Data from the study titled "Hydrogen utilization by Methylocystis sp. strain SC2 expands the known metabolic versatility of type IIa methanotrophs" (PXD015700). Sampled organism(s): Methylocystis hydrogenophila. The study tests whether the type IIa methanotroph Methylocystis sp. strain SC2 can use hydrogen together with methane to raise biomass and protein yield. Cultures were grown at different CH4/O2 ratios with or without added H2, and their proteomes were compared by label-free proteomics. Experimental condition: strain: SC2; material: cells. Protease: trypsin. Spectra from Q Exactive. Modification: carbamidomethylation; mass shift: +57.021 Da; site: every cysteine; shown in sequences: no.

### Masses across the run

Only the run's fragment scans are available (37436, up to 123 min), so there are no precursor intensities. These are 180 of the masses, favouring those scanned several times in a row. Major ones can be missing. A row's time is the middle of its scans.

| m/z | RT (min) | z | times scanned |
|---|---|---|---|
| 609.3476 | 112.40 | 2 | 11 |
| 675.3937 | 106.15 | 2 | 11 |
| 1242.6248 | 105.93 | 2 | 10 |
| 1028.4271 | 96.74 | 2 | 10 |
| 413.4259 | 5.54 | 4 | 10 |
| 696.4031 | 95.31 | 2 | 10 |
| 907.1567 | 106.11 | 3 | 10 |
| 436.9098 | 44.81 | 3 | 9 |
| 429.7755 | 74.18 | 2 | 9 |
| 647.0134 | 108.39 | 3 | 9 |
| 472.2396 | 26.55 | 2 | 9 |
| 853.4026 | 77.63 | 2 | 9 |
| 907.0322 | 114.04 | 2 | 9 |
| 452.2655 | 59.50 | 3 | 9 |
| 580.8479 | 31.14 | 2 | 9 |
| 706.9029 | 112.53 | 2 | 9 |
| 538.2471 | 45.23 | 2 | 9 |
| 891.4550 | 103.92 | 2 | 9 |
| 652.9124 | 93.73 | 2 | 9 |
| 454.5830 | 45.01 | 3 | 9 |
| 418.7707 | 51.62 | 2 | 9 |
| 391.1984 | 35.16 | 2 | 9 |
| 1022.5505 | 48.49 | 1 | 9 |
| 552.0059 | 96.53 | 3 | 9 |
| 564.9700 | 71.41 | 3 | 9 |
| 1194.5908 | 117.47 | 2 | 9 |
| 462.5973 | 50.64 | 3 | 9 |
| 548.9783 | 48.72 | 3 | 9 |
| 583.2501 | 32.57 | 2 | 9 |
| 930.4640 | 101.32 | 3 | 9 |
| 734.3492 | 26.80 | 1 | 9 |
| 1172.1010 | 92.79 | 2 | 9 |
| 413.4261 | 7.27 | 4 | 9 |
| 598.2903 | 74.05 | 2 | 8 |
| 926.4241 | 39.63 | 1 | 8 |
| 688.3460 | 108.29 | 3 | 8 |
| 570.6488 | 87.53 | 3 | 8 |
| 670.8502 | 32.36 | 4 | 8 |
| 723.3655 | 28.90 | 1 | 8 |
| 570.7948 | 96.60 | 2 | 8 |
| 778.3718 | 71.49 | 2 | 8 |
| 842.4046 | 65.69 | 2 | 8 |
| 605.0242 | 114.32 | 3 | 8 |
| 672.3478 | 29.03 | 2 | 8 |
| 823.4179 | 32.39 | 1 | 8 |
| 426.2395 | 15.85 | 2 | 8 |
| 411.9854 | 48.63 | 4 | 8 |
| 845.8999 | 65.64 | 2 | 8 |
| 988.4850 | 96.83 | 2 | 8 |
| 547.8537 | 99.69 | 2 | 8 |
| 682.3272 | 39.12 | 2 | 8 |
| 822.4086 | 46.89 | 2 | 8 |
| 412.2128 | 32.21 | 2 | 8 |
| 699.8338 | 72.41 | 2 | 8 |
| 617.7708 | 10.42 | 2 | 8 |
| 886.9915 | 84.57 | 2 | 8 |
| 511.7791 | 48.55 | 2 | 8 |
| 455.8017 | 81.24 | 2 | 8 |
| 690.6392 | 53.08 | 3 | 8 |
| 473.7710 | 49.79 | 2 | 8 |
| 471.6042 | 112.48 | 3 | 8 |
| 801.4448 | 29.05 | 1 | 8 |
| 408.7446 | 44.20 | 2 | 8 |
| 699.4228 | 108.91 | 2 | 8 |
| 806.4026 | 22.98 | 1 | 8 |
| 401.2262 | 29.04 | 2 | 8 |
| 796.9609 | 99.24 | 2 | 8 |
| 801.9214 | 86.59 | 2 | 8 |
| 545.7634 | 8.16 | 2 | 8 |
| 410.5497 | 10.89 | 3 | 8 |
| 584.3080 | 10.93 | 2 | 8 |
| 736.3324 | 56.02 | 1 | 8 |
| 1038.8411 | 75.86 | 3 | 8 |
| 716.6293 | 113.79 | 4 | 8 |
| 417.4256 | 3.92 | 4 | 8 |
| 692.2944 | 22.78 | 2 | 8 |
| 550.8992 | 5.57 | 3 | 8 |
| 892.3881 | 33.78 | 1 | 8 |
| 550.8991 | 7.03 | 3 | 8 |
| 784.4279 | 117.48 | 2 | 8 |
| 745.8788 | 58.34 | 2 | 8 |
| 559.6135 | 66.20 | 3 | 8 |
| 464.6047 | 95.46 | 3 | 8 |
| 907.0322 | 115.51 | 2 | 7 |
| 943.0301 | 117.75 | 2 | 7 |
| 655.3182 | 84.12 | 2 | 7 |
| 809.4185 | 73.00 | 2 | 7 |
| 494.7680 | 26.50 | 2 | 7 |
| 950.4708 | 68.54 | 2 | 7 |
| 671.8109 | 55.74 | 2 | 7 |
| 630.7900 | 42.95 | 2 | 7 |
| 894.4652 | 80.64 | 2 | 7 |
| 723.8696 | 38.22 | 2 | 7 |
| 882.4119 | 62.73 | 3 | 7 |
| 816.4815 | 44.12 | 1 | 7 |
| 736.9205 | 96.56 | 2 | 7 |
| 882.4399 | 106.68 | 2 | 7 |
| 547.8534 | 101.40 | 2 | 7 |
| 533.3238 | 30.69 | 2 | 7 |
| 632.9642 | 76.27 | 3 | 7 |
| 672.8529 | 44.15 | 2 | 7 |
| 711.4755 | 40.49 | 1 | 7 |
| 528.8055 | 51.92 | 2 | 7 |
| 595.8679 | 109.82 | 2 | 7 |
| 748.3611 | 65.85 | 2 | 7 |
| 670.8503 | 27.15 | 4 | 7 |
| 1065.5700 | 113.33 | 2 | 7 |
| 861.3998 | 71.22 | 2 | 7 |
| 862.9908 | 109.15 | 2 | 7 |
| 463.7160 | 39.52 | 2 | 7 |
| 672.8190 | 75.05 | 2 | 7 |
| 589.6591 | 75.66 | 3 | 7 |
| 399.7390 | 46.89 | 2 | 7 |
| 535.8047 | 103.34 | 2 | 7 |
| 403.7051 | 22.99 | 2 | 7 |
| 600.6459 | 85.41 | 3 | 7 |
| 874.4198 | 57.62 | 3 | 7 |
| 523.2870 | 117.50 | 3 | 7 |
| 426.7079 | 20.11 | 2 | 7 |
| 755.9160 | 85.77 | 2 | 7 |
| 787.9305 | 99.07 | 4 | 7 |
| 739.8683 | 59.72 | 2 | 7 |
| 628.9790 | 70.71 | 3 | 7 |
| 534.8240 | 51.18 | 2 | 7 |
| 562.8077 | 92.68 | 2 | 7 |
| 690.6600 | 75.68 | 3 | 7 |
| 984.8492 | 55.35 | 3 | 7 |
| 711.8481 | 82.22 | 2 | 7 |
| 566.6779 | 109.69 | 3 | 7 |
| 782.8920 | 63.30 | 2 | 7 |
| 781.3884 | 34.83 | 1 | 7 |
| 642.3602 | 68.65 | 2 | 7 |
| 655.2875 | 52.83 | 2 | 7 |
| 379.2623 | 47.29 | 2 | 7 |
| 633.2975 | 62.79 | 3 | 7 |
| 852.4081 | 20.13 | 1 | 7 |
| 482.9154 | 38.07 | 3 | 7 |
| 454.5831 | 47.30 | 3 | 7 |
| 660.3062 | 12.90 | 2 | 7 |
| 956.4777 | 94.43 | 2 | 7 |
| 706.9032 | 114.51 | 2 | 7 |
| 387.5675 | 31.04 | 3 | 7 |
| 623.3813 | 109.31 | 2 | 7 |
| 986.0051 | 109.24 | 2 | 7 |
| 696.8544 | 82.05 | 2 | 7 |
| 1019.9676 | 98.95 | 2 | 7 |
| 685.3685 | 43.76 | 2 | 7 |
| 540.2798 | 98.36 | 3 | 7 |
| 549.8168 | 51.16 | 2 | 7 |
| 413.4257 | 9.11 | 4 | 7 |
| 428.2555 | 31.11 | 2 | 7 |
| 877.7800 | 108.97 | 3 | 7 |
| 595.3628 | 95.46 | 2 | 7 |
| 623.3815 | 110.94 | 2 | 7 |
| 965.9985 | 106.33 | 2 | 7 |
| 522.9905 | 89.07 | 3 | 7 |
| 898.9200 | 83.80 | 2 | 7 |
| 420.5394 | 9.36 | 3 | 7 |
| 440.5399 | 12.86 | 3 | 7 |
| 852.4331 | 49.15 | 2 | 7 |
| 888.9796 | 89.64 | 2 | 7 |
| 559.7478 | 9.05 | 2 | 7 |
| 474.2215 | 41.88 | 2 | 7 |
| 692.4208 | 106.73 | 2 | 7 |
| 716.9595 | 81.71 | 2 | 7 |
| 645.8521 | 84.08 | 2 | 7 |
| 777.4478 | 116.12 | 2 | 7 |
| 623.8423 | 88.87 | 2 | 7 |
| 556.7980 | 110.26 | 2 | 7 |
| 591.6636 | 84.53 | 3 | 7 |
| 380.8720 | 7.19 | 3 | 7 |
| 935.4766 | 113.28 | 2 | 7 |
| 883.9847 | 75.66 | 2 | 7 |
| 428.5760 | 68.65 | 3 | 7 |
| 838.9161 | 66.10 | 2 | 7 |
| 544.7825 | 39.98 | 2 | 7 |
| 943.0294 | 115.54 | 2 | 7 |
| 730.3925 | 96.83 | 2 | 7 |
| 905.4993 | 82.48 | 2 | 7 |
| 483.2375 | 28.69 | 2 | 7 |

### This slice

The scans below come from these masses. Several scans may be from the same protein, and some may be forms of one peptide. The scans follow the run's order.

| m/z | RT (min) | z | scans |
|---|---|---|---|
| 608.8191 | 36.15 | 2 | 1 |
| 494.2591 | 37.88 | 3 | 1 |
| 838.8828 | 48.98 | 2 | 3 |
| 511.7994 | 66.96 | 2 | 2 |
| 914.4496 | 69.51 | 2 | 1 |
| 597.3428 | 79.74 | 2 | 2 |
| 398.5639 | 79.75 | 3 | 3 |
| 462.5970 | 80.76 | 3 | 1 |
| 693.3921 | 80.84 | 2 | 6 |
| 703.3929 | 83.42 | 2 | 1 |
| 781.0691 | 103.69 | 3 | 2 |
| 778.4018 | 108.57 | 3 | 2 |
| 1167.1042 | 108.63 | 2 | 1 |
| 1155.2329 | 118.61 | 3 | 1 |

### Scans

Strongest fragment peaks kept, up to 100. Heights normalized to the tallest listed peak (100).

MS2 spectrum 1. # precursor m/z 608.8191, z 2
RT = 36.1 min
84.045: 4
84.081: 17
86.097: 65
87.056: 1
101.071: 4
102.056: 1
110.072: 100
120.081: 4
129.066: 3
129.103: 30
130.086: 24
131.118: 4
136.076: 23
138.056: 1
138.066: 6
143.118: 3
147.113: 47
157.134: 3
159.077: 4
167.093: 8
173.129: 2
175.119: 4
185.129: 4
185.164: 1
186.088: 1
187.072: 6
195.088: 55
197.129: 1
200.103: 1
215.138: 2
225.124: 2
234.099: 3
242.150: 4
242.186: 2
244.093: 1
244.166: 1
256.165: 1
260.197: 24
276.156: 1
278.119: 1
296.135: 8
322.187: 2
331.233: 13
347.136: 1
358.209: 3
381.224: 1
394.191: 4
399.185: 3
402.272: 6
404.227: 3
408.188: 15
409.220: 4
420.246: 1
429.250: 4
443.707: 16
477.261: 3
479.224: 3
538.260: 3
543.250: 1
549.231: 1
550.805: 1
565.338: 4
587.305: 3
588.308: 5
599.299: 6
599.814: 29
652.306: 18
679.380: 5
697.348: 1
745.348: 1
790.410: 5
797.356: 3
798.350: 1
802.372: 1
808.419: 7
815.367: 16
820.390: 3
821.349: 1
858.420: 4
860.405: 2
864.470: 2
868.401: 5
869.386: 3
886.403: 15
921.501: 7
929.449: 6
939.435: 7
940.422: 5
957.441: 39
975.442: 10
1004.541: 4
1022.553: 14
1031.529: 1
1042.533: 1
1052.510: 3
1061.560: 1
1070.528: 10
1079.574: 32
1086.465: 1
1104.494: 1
Top hit: HGTIENYAAIK (0.99)
Ions assigned:
  147.11 y1
  260.20 y2
  331.23 y3
  402.27 y4
  565.34 y5
  679.38 y6
  808.42 y7
  921.50 y8
  1022.55 y9
  1079.57 y10
  195.09 b2
  296.14 b3
  409.22 b4
  538.26 b5
  652.31 b6
  815.37 b7
  408.19 b7^2+
  886.40 b8
  443.71 b8^2+
  957.44 b9
  479.22 b9^2+
  1070.53 b10
  129.10 y1-18
  130.09 y1-17
  242.19 y2-18
  790.41 y7-18
  1004.54 y9-18
  1061.56 y10-18
  797.36 b7-18
  798.35 b7-17
  399.19 b7-18^2+
  868.40 b8-18
  869.39 b8-17
  939.44 b9-18
  940.42 b9-17
  1052.51 b10-18
  167.09 a2
  381.22 a4
  929.45 a9
  1042.53 a10
  599.81 parent-18^2+
  157.13 AI-28 internal
  159.08 GT internal
  185.13 AI internal
  197.13 TI-18 internal
  215.14 TI internal
  244.09 EN internal
  256.17 AAI internal
  84.05 immonium E-18
  84.08 immonium K-17
  86.10 immonium L/I
  87.06 immonium N
  102.06 immonium E
  110.07 immonium H
  136.08 immonium Y

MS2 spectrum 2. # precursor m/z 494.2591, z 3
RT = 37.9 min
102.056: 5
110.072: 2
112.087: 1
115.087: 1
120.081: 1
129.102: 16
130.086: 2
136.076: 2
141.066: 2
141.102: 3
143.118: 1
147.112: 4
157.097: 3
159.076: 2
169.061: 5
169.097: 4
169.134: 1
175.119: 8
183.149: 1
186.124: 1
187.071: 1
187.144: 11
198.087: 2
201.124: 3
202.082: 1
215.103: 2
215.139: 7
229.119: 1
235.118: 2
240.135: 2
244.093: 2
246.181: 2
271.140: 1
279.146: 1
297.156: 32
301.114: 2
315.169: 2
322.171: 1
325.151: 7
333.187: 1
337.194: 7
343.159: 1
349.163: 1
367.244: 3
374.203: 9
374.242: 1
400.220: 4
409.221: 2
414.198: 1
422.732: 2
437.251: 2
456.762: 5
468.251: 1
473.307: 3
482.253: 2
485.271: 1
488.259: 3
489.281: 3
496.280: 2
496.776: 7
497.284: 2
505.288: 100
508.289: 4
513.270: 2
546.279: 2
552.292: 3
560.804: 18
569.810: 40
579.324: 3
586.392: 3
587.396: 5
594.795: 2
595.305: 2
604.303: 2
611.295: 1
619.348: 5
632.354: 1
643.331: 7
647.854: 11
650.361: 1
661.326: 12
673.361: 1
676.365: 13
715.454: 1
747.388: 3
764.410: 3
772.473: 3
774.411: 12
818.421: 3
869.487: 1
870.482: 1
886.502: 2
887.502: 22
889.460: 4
Top hit: EGGVEPLRPHFSR (0.99)
Ions assigned:
  175.12 y1
  409.22 y3
  546.28 y4
  643.33 y5
  322.17 y5^2+
  400.22 y6^2+
  456.76 y7^2+
  505.29 y8^2+
  569.81 y9^2+
  619.35 y10^2+
  647.85 y11^2+
  676.37 y12^2+
  187.07 b2
  244.09 b3
  343.16 b4
  468.25 b9^2+
  496.28 y8-18^2+
  496.78 y8-17^2+
  560.80 y9-18^2+
  169.06 b2-18
  325.15 b4-18
  102.06 a1
  159.08 a2
  315.17 a4
  488.26 parent-18^3+
  129.10 GV-28 internal
  157.10 GV internal
  201.12 VE-28 internal
  229.12 VE internal
  235.12 PH internal
  367.24 PLR internal
  110.07 immonium H
  112.09 immonium R-17
  120.08 immonium F
Likely co-fragmented peptide: VDGQLVQVK [z=2] - y1 147.11, b2 215.10, y2 246.18, y3 374.24, y4 473.31, b5 513.27, y5 586.39, y8 886.50

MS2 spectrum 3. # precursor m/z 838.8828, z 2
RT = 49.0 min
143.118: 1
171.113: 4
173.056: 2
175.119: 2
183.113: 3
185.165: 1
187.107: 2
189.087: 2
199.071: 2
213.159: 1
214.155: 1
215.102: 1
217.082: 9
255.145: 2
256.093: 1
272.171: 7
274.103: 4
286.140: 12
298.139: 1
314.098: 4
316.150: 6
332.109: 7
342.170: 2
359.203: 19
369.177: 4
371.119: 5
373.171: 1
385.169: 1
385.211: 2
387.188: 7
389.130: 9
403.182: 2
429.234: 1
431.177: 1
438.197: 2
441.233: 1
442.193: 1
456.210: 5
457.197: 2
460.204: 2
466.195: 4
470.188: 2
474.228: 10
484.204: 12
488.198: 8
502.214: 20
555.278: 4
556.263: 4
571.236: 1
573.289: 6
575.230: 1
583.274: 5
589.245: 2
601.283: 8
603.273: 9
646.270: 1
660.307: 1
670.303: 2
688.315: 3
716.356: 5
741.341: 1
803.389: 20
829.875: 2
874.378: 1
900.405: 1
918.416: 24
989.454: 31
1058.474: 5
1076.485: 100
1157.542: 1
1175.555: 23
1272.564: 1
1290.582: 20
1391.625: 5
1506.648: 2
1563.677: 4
Top hit: unidentified

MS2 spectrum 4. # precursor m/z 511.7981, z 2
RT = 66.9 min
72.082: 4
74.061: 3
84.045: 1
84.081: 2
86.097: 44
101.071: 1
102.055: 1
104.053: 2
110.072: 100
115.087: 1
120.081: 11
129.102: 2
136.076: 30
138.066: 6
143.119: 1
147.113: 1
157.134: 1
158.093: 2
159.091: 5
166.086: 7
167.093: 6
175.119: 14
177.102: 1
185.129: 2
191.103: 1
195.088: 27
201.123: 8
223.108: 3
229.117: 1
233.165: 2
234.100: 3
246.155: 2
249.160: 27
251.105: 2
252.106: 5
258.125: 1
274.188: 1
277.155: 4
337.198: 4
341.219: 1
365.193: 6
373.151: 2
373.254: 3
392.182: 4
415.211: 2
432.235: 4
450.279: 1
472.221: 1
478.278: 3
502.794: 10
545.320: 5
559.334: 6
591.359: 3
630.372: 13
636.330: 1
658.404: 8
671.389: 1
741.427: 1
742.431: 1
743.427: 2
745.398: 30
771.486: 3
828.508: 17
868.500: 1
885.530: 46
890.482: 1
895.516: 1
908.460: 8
Top hit: HGGLLLWAR (0.99)
Ions assigned:
  175.12 y1
  246.16 y2
  432.24 y3
  545.32 y4
  658.40 y5
  771.49 y6
  828.51 y7
  885.53 y8
  195.09 b2
  252.11 b3
  365.19 b4
  478.28 b5
  591.36 b6
  158.09 y1-17
  415.21 y3-17
  868.50 y8-17
  234.10 b3-18
  167.09 a2
  337.20 a4
  450.28 a5
  502.79 parent-18^2+
  258.13 WA internal
  341.22 GGLL internal
  86.10 immonium L/I
  110.07 immonium H
  159.09 immonium W

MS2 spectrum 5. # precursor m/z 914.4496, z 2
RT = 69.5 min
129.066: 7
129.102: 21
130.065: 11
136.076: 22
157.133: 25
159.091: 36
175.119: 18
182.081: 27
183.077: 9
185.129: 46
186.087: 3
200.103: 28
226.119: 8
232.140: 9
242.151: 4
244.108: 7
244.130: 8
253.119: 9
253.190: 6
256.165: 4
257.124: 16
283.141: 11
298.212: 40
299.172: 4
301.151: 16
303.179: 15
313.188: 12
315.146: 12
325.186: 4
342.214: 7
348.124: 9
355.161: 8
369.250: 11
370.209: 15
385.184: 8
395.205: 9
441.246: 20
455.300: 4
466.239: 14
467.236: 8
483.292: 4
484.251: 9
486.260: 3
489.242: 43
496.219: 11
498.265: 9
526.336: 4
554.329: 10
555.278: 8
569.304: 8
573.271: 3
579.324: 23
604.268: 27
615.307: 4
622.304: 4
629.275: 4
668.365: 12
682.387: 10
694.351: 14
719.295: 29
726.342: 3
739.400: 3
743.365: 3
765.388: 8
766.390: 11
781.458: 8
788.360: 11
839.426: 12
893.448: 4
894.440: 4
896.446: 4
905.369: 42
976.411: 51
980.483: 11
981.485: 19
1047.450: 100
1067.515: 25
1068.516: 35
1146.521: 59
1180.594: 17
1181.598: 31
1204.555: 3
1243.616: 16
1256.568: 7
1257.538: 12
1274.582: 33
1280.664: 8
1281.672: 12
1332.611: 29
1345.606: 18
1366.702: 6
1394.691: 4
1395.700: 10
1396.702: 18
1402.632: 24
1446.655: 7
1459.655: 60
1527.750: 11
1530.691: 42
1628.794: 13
Top hit: ALIAGGAQVAAWDDGEAGR (0.99)
Ions assigned:
  175.12 y1
  232.14 y2
  303.18 y3
  489.24 y5
  604.27 y6
  719.30 y7
  905.37 y8
  976.41 y9
  1047.45 y10
  1146.52 y11
  1274.58 y12
  1345.61 y13
  1402.63 y14
  1459.66 y15
  1530.69 y16
  185.13 b2
  298.21 b3
  369.25 b4
  483.29 b6
  554.33 b7
  682.39 b8
  781.46 b9
  1256.57 y12-18
  1257.54 y12-17
  629.28 y12-17^2+
  157.13 a2
  455.30 a6
  526.34 a7
  129.07 AG internal
  186.09 AGG internal
  242.15 IAG internal
  257.12 GAQ internal
  299.17 AQV internal
  370.21 AQVA internal
  159.09 immonium W
Likely co-fragmented peptide: AQTMDVLSSQANLAGYR [z=2] - b2 200.10, b3 301.15, y3 395.21, y4 466.24, y5 579.32

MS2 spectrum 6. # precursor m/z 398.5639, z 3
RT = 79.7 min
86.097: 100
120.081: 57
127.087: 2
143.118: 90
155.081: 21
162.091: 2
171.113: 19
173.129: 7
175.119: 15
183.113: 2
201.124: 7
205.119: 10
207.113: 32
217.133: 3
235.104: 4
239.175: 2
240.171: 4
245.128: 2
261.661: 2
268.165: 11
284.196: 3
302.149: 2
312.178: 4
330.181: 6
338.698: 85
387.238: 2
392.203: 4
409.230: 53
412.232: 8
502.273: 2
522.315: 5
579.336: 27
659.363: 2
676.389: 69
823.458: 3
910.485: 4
Top hit: GLLSFPGLPHR (0.99)
Ions assigned:
  175.12 y1
  312.18 y2
  409.23 y3
  205.12 y3^2+
  522.32 y4
  261.66 y4^2+
  579.34 y5
  676.39 y6
  338.70 y6^2+
  823.46 y7
  412.23 y7^2+
  910.49 y8
  171.11 b2
  284.20 b3
  392.20 y3-17
  659.36 y6-17
  330.18 y6-17^2+
  143.12 a2
  127.09 PG-28 internal
  155.08 PG internal
  173.13 LS-28 internal
  183.11 LS-18 internal
  201.12 LS internal
  217.13 FP-28 internal
  245.13 FP internal
  268.17 PGL internal
  302.15 FPG internal
  86.10 immonium L/I
  120.08 immonium F

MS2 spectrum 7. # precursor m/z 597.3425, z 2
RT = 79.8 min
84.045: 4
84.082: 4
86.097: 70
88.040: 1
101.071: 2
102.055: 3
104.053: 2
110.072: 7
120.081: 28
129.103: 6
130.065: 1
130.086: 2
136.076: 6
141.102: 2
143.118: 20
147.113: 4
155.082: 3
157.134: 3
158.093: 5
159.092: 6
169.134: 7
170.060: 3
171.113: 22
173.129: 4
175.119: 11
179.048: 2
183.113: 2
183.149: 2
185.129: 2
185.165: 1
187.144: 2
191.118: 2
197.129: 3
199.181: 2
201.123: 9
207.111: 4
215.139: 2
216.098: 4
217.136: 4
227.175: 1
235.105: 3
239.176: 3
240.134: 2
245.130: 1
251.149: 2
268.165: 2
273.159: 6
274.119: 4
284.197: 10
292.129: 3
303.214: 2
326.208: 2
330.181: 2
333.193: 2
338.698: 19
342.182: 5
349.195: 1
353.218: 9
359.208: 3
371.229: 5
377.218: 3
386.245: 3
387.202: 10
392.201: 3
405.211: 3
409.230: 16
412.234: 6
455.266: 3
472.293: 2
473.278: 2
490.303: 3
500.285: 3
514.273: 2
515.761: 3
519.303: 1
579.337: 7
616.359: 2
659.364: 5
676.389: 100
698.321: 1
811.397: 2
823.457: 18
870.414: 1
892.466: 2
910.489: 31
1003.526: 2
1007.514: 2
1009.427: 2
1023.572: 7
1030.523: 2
The same neutral mass as scan 6, at another charge and at about the same time. The peaks in common include scan 6's y1, y3, y5, y6, y6^2+, y7, y7^2+ and y8.
Top hit: GLLSFPGLPHR (0.99)
Ions assigned:
  175.12 y1
  409.23 y3
  579.34 y5
  676.39 y6
  338.70 y6^2+
  823.46 y7
  412.23 y7^2+
  910.49 y8
  1023.57 y9
  171.11 b2
  284.20 b3
  371.23 b4
  158.09 y1-17
  392.20 y3-17
  659.36 y6-17
  330.18 y6-17^2+
  353.22 b4-18
  500.29 b5-18
  143.12 a2
  155.08 PG internal
  173.13 LS-28 internal
  183.11 LS-18 internal
  199.18 LL-28 internal
  201.12 LS internal
  207.11 SF-28 internal
  227.18 LL internal
  235.11 SF internal
  245.13 FP internal
  268.17 PGL internal
  86.10 immonium L/I
  110.07 immonium H
  120.08 immonium F

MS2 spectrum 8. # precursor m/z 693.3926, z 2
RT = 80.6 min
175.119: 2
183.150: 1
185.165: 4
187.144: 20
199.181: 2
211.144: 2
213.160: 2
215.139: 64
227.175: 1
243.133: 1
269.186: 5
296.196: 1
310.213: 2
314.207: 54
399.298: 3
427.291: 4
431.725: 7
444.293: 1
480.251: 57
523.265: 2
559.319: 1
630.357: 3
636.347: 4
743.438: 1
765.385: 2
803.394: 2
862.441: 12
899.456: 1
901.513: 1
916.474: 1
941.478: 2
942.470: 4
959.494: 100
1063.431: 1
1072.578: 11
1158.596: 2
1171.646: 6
Top hit: TLVIPPELGYGAR (0.99)
Ions assigned:
  175.12 y1
  523.27 y5
  636.35 y6
  765.39 y7
  862.44 y8
  431.73 y8^2+
  959.49 y9
  480.25 y9^2+
  1072.58 y10
  1171.65 y11
  215.14 b2
  314.21 b3
  427.29 b4
  941.48 y9-18
  942.47 y9-17
  296.20 b3-18
  187.14 a2
  399.30 a4
  183.15 IP-28 internal
  185.17 LV-28 internal
  211.14 IP internal
  213.16 LV internal
  243.13 EL internal
  310.21 VIP internal

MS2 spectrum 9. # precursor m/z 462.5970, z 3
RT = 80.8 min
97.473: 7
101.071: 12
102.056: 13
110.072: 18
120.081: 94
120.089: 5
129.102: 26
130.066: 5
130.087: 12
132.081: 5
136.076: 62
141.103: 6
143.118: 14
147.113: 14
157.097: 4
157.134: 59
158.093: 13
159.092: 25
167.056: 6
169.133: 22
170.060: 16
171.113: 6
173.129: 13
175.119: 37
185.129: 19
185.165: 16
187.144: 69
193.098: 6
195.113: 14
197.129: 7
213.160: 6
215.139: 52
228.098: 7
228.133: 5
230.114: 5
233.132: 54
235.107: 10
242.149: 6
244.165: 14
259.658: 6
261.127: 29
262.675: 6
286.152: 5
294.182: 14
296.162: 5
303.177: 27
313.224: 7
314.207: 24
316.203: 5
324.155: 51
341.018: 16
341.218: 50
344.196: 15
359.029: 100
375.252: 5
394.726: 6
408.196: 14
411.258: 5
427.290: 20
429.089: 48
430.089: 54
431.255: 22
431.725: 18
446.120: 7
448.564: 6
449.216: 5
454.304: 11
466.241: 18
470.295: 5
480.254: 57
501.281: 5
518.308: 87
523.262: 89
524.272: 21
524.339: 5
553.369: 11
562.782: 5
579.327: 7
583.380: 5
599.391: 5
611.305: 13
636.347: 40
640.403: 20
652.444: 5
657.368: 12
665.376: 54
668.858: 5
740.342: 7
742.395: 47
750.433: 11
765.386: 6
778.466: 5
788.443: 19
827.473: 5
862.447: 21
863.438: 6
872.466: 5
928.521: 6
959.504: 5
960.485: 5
Same neutral mass as scan 8, in a different charge state and at about the same time. The peaks in common include that scan's y1, y5, y6, y7, y8, y8^2+, y9 and y9^2+.
Top hit: TLVIPPELGYGAR (0.99)
Ions assigned:
  175.12 y1
  303.18 y3
  466.24 y4
  523.26 y5
  636.35 y6
  765.39 y7
  862.45 y8
  431.73 y8^2+
  959.50 y9
  480.25 y9^2+
  215.14 b2
  314.21 b3
  427.29 b4
  524.34 b5
  750.43 b7
  158.09 y1-17
  286.15 y3-17
  449.22 y4-17
  197.13 b2-18
  187.14 a2
  324.16 PPE internal
  102.06 immonium E
  136.08 immonium Y
Likely co-fragmented peptide: M(+15.99)LFPFVR [z=2] - b2 261.13, b3 408.20, y4 518.31, y5 665.38, y6 778.47

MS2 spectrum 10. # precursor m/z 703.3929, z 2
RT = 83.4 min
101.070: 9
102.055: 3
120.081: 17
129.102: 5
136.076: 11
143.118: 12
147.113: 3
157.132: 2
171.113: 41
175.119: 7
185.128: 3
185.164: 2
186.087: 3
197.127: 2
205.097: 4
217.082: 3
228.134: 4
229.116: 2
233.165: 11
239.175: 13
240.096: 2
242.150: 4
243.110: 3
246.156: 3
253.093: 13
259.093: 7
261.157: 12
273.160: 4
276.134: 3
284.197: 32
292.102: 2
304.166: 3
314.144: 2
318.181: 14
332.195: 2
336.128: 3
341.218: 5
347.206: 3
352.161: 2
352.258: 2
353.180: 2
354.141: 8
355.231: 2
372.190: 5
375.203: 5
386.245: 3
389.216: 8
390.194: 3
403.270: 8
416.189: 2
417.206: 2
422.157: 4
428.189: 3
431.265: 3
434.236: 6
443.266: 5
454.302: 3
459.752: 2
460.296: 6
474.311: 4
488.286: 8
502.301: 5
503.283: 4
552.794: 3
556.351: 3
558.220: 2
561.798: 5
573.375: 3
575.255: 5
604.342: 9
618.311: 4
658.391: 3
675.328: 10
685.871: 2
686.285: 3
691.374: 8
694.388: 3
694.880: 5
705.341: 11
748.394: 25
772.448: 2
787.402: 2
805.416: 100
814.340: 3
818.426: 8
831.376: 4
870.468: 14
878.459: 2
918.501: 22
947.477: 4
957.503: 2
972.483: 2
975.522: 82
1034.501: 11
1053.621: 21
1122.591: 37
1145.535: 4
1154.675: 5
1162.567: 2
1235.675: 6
Top hit: VALFGLGGSGLSTAR (0.99)
Ions assigned:
  175.12 y1
  246.16 y2
  347.21 y3
  434.24 y4
  604.34 y6
  691.37 y7
  748.39 y8
  805.42 y9
  918.50 y10
  459.75 y10^2+
  975.52 y11
  1122.59 y12
  561.80 y12^2+
  1235.68 y13
  171.11 b2
  284.20 b3
  431.27 b4
  488.29 b5
  658.39 b7
  417.21 y4-17
  787.40 y9-18
  957.50 y11-18
  552.79 y12-18^2+
  143.12 a2
  403.27 a4
  694.39 parent-18^2+
  694.88 parent-17^2+
  157.13 AL-28 internal
  185.13 AL internal
  205.10 FG internal
  228.13 GLG internal
  233.17 LF-28 internal
  261.16 LF internal
  318.18 LFG internal
  332.20 ALF internal
  375.20 FGLG internal
  389.22 ALFG internal
  120.08 immonium F

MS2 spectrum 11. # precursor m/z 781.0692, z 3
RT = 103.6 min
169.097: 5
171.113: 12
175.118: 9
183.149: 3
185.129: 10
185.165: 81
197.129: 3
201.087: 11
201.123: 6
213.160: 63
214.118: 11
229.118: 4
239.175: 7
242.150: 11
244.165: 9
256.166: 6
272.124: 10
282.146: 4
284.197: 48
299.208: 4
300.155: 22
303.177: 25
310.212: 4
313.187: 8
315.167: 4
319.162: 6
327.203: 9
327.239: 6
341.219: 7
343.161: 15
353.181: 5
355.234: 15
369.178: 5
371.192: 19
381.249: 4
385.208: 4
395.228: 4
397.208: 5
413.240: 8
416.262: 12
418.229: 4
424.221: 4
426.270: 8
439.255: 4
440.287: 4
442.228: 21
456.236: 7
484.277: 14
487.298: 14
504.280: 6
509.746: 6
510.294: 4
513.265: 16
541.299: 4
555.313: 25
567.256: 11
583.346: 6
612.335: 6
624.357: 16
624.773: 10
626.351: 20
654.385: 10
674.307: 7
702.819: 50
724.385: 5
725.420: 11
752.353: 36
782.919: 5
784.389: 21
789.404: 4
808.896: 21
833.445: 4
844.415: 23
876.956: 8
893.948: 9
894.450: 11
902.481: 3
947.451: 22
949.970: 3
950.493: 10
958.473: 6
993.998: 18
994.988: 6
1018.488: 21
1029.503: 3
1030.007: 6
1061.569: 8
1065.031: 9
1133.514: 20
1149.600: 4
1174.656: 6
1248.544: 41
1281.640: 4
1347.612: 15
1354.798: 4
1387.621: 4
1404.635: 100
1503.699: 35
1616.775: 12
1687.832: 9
Top hit: LVAAAEVALVGVDDAYCHAIGAR (0.99)
Ions assigned:
  175.12 y1
  303.18 y3
  416.26 y4
  487.30 y5
  624.36 y6
  784.39 y7
  947.45 y8
  1018.49 y9
  509.75 y9^2+
  1133.51 y10
  567.26 y10^2+
  1248.54 y11
  624.77 y11^2+
  1347.61 y12
  674.31 y12^2+
  1404.64 y13
  702.82 y13^2+
  1503.70 y14
  752.35 y14^2+
  1616.78 y15
  808.90 y15^2+
  1687.83 y16
  844.42 y16^2+
  893.95 y17^2+
  958.47 y18^2+
  994.00 y19^2+
  1029.50 y20^2+
  1065.03 y21^2+
  213.16 b2
  284.20 b3
  355.23 b4
  426.27 b5
  555.31 b6
  654.39 b7
  725.42 b8
  185.17 a2
  327.24 a4
  171.11 VA internal
  185.13 AL internal
  201.09 AE internal
  201.12 EV-28 internal
  214.12 AAA internal
  229.12 EV internal
  242.15 VAA internal
  256.17 VGV internal
  272.12 AAE internal
  282.15 AEV-18 internal
  300.16 AEV internal
  313.19 VAAA internal
  341.22 ALVG internal
  343.16 AAAE internal
  371.19 AAEV internal
  413.24 EVAL internal
  894.45 y17^2+ isotope
  1030.01 y20^2+ isotope

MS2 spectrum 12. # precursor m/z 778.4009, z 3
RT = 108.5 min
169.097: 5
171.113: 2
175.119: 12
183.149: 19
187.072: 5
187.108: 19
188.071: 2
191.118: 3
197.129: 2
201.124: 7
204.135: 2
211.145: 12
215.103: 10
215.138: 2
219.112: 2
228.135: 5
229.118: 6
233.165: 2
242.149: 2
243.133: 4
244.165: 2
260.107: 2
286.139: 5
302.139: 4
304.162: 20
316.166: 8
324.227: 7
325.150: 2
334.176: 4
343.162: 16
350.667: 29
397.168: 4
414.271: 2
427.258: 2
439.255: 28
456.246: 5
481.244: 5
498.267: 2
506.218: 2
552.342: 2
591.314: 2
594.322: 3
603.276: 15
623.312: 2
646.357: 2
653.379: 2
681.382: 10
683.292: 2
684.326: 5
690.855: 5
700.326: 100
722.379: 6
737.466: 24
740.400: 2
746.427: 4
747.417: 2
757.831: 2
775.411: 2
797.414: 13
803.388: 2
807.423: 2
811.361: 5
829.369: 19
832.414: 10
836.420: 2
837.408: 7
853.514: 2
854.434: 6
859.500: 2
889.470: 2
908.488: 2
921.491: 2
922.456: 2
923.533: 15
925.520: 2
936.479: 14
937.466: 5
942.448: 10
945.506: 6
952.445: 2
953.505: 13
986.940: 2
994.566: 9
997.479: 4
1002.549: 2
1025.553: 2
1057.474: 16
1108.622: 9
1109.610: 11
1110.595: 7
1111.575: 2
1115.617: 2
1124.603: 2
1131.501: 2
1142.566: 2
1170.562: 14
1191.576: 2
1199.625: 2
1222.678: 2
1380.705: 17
Top hit: DVQLGGNIGVPILDLEPPSDER (0.99)
Ions assigned:
  175.12 y1
  304.16 y2
  506.22 y4
  603.28 y5
  302.14 y5^2+
  700.33 y6
  350.67 y6^2+
  829.37 y7
  942.45 y8
  1057.47 y9
  1170.56 y10
  1380.71 y12
  690.86 y12^2+
  215.10 b2
  343.16 b3
  456.25 b4
  684.33 b7
  797.41 b8
  854.43 b9
  953.51 b10
  683.29 y6-17
  811.36 y7-18
  325.15 b3-18
  836.42 b9-18
  837.41 b9-17
  936.48 b10-17
  187.11 a2
  171.11 LG internal
  183.15 PI-28 internal
  197.13 VP internal
  201.12 LD-28 internal
  211.15 PI internal
  215.14 LE-28 internal
  228.14 VQ internal
  229.12 LD internal
  242.15 QL internal
  243.13 LE internal
  324.23 PIL internal
  439.26 PILD internal
  552.34 PILDL internal
  681.38 PILDLE internal

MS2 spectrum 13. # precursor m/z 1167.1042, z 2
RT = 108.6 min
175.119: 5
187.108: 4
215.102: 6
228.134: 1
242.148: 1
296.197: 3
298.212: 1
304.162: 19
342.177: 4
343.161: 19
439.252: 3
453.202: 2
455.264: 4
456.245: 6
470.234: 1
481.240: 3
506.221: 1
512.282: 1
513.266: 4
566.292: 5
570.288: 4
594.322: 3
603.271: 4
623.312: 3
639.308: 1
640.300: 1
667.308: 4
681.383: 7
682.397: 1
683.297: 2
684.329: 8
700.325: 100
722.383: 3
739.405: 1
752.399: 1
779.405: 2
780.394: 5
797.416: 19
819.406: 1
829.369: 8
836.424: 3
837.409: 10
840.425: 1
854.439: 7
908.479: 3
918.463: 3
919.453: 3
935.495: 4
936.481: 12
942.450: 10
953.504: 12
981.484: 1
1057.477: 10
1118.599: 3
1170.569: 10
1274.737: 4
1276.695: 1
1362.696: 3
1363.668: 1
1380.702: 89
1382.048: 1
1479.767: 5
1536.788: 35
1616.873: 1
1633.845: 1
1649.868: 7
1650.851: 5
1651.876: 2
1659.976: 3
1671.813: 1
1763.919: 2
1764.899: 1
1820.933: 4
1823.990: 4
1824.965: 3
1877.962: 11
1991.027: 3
Same neutral mass as scan 12, at another charge and at about the same time. Shared peaks include that scan's y4, y5, y6, y7, y8, y9, y10 and y12.
Top hit: DVQLGGNIGVPILDLEPPSDER (0.99)
Ions assigned:
  175.12 y1
  304.16 y2
  506.22 y4
  603.27 y5
  700.33 y6
  829.37 y7
  942.45 y8
  1057.48 y9
  1170.57 y10
  1380.70 y12
  1479.77 y13
  1536.79 y14
  1649.87 y15
  1763.92 y16
  1820.93 y17
  1877.96 y18
  1991.03 y19
  215.10 b2
  343.16 b3
  456.25 b4
  513.27 b5
  570.29 b6
  684.33 b7
  797.42 b8
  854.44 b9
  953.50 b10
  683.30 y6-17
  1362.70 y12-18
  1363.67 y12-17
  667.31 b7-17
  779.41 b8-18
  780.39 b8-17
  836.42 b9-18
  837.41 b9-17
  935.50 b10-18
  936.48 b10-17
  187.11 a2
  228.13 VQ internal
  242.15 QL internal
  342.18 LGGN internal
  439.25 PILD internal
  681.38 PILDLE internal

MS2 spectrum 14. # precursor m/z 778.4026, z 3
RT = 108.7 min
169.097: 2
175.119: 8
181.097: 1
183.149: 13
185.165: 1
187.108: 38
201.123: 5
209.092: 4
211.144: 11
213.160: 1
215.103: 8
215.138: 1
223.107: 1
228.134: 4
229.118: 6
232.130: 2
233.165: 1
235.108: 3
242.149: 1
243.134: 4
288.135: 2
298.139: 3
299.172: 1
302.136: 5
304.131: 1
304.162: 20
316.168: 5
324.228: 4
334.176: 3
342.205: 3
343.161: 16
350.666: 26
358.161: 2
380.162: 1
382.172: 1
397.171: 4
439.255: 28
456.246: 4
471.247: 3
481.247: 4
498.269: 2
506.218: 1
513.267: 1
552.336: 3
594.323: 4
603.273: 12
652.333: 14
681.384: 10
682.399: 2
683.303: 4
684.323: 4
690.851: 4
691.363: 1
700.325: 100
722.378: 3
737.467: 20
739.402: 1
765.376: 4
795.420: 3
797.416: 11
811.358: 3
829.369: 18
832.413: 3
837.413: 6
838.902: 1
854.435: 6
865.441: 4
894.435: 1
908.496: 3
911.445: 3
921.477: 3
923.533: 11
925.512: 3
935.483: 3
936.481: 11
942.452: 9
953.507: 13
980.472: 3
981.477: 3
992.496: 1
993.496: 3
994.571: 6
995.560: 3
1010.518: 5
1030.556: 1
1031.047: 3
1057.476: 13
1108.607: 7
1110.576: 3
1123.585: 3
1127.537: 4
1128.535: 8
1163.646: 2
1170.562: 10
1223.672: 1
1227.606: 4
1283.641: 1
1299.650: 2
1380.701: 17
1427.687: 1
The same precursor as scan 12 and at about the same time. The peaks in common include that scan's y6, y6^2+, y7, y8, y9, y10, y12 and y12^2+.
Top hit: DVQLGGNIGVPILDLEPPSDER (0.99)
Ions assigned:
  175.12 y1
  304.16 y2
  506.22 y4
  603.27 y5
  302.14 y5^2+
  700.33 y6
  350.67 y6^2+
  829.37 y7
  942.45 y8
  1057.48 y9
  1170.56 y10
  1283.64 y11
  1380.70 y12
  690.85 y12^2+
  215.10 b2
  343.16 b3
  456.25 b4
  513.27 b5
  684.32 b7
  797.42 b8
  854.44 b9
  953.51 b10
  1163.65 b12
  683.30 y6-17
  811.36 y7-18
  837.41 b9-17
  936.48 b10-17
  187.11 a2
  925.51 a10
  183.15 PI-28 internal
  201.12 LD-28 internal
  211.14 PI internal
  215.14 LE-28 internal
  228.13 VQ internal
  229.12 LD internal
  242.15 QL internal
  243.13 LE internal
  299.17 QLG internal
  324.23 PIL internal
  342.21 ILD internal
  358.16 DLE internal
  397.17 PPSD internal
  439.26 PILD internal
  471.25 LDLE internal
  552.34 PILDL internal
  681.38 PILDLE internal
Likely co-fragmented peptide: GTFSYVFTEAVFDNVPGHWR [z=3] - y5 652.33, y7 865.44, y8 980.47, y9 1127.54

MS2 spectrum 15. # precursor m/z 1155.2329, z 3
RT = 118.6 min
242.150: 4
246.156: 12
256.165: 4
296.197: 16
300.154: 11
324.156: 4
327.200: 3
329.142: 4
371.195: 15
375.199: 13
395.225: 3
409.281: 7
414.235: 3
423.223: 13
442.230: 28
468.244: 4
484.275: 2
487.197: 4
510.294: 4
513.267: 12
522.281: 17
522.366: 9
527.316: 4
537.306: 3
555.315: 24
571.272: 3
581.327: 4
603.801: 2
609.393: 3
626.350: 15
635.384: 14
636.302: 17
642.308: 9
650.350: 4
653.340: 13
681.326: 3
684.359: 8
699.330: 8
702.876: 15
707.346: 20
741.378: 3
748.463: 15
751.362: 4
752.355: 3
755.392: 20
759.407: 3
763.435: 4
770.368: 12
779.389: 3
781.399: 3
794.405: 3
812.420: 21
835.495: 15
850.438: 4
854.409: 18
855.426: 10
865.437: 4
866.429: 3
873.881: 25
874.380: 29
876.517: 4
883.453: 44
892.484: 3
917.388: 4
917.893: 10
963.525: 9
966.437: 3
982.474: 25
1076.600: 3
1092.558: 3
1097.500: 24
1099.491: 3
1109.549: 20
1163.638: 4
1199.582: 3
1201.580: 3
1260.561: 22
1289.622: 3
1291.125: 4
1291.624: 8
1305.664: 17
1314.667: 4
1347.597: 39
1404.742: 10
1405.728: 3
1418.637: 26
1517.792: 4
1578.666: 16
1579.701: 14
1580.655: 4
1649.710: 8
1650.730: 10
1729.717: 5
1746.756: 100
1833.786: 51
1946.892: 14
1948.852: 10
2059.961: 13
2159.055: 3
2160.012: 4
Top hit: AALDALAEGAPEPVVLLSPACASYDQFANFEAR (0.99)
Ions assigned:
  246.16 y2
  375.20 y3
  636.30 y5
  707.35 y6
  854.41 y7
  982.47 y8
  1097.50 y9
  1260.56 y10
  1347.60 y11
  1418.64 y12
  1578.67 y13
  1649.71 y14
  1746.76 y15
  873.88 y15^2+
  1833.79 y16
  917.39 y16^2+
  1946.89 y17
  2059.96 y18
  1291.13 y23^2+
  256.17 b3
  371.20 b4
  442.23 b5
  555.32 b6
  626.35 b7
  755.39 b8
  812.42 b9
  883.45 b10
  1109.55 b12
  1305.66 b14
  1404.74 b15
  1729.72 y15-17
  537.31 b6-18
  794.41 b9-18
  865.44 b10-18
  414.24 a5
  527.32 a6
  296.20 PVV internal
  300.15 ALD internal
  324.16 PEP internal
  409.28 PVVL internal
  423.22 PEPV internal
  487.20 PACAS internal
  522.37 PVVLL internal
  609.39 PVVLLS internal
  874.38 y15^2+ isotope
  1291.62 y23^2+ isotope

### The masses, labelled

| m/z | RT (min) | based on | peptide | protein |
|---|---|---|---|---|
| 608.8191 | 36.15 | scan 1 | HGTIENYAAIK | murD |
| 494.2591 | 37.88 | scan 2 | EGGVEPLRPHFSR | a variant or close relative of murD |
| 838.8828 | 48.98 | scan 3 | no label | - |
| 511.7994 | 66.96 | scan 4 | HGGLLLWAR | DUF1269 domain-containing protein (A0A3G8M2U8) |
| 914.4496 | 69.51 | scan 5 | ALIAGGAQVAAWDDGEAGR | murD |
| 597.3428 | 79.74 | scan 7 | GLLSFPGLPHR | murD |
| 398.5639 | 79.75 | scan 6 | GLLSFPGLPHR | murD |
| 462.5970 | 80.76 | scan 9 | TLVIPPELGYGAR | Peptidyl-prolyl cis-trans isomerase (A0ABX6EHS9) |
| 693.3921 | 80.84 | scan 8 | TLVIPPELGYGAR | Peptidyl-prolyl cis-trans isomerase (A0ABX6EHS9) |
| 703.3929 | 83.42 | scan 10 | VALFGLGGSGLSTAR | murD |
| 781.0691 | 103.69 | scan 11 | LVAAAEVALVGVDDAYCHAIGAR | murD |
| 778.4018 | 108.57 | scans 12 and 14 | DVQLGGNIGVPILDLEPPSDER | murD |
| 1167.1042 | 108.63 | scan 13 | DVQLGGNIGVPILDLEPPSDER | murD |
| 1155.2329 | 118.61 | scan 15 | AALDALAEGAPEPVVLLSPACASYDQFANFEAR | murD |

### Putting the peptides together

- Scans 1, 2, 5, 6, 7, 10, 11, 12, 13, 14 and 15: 8 peptides of UDP-N-acetylmuramoylalanine--D-glutamate ligase (murD, A0ABX6EP50, Methylocystis rosea) or of its close relatives.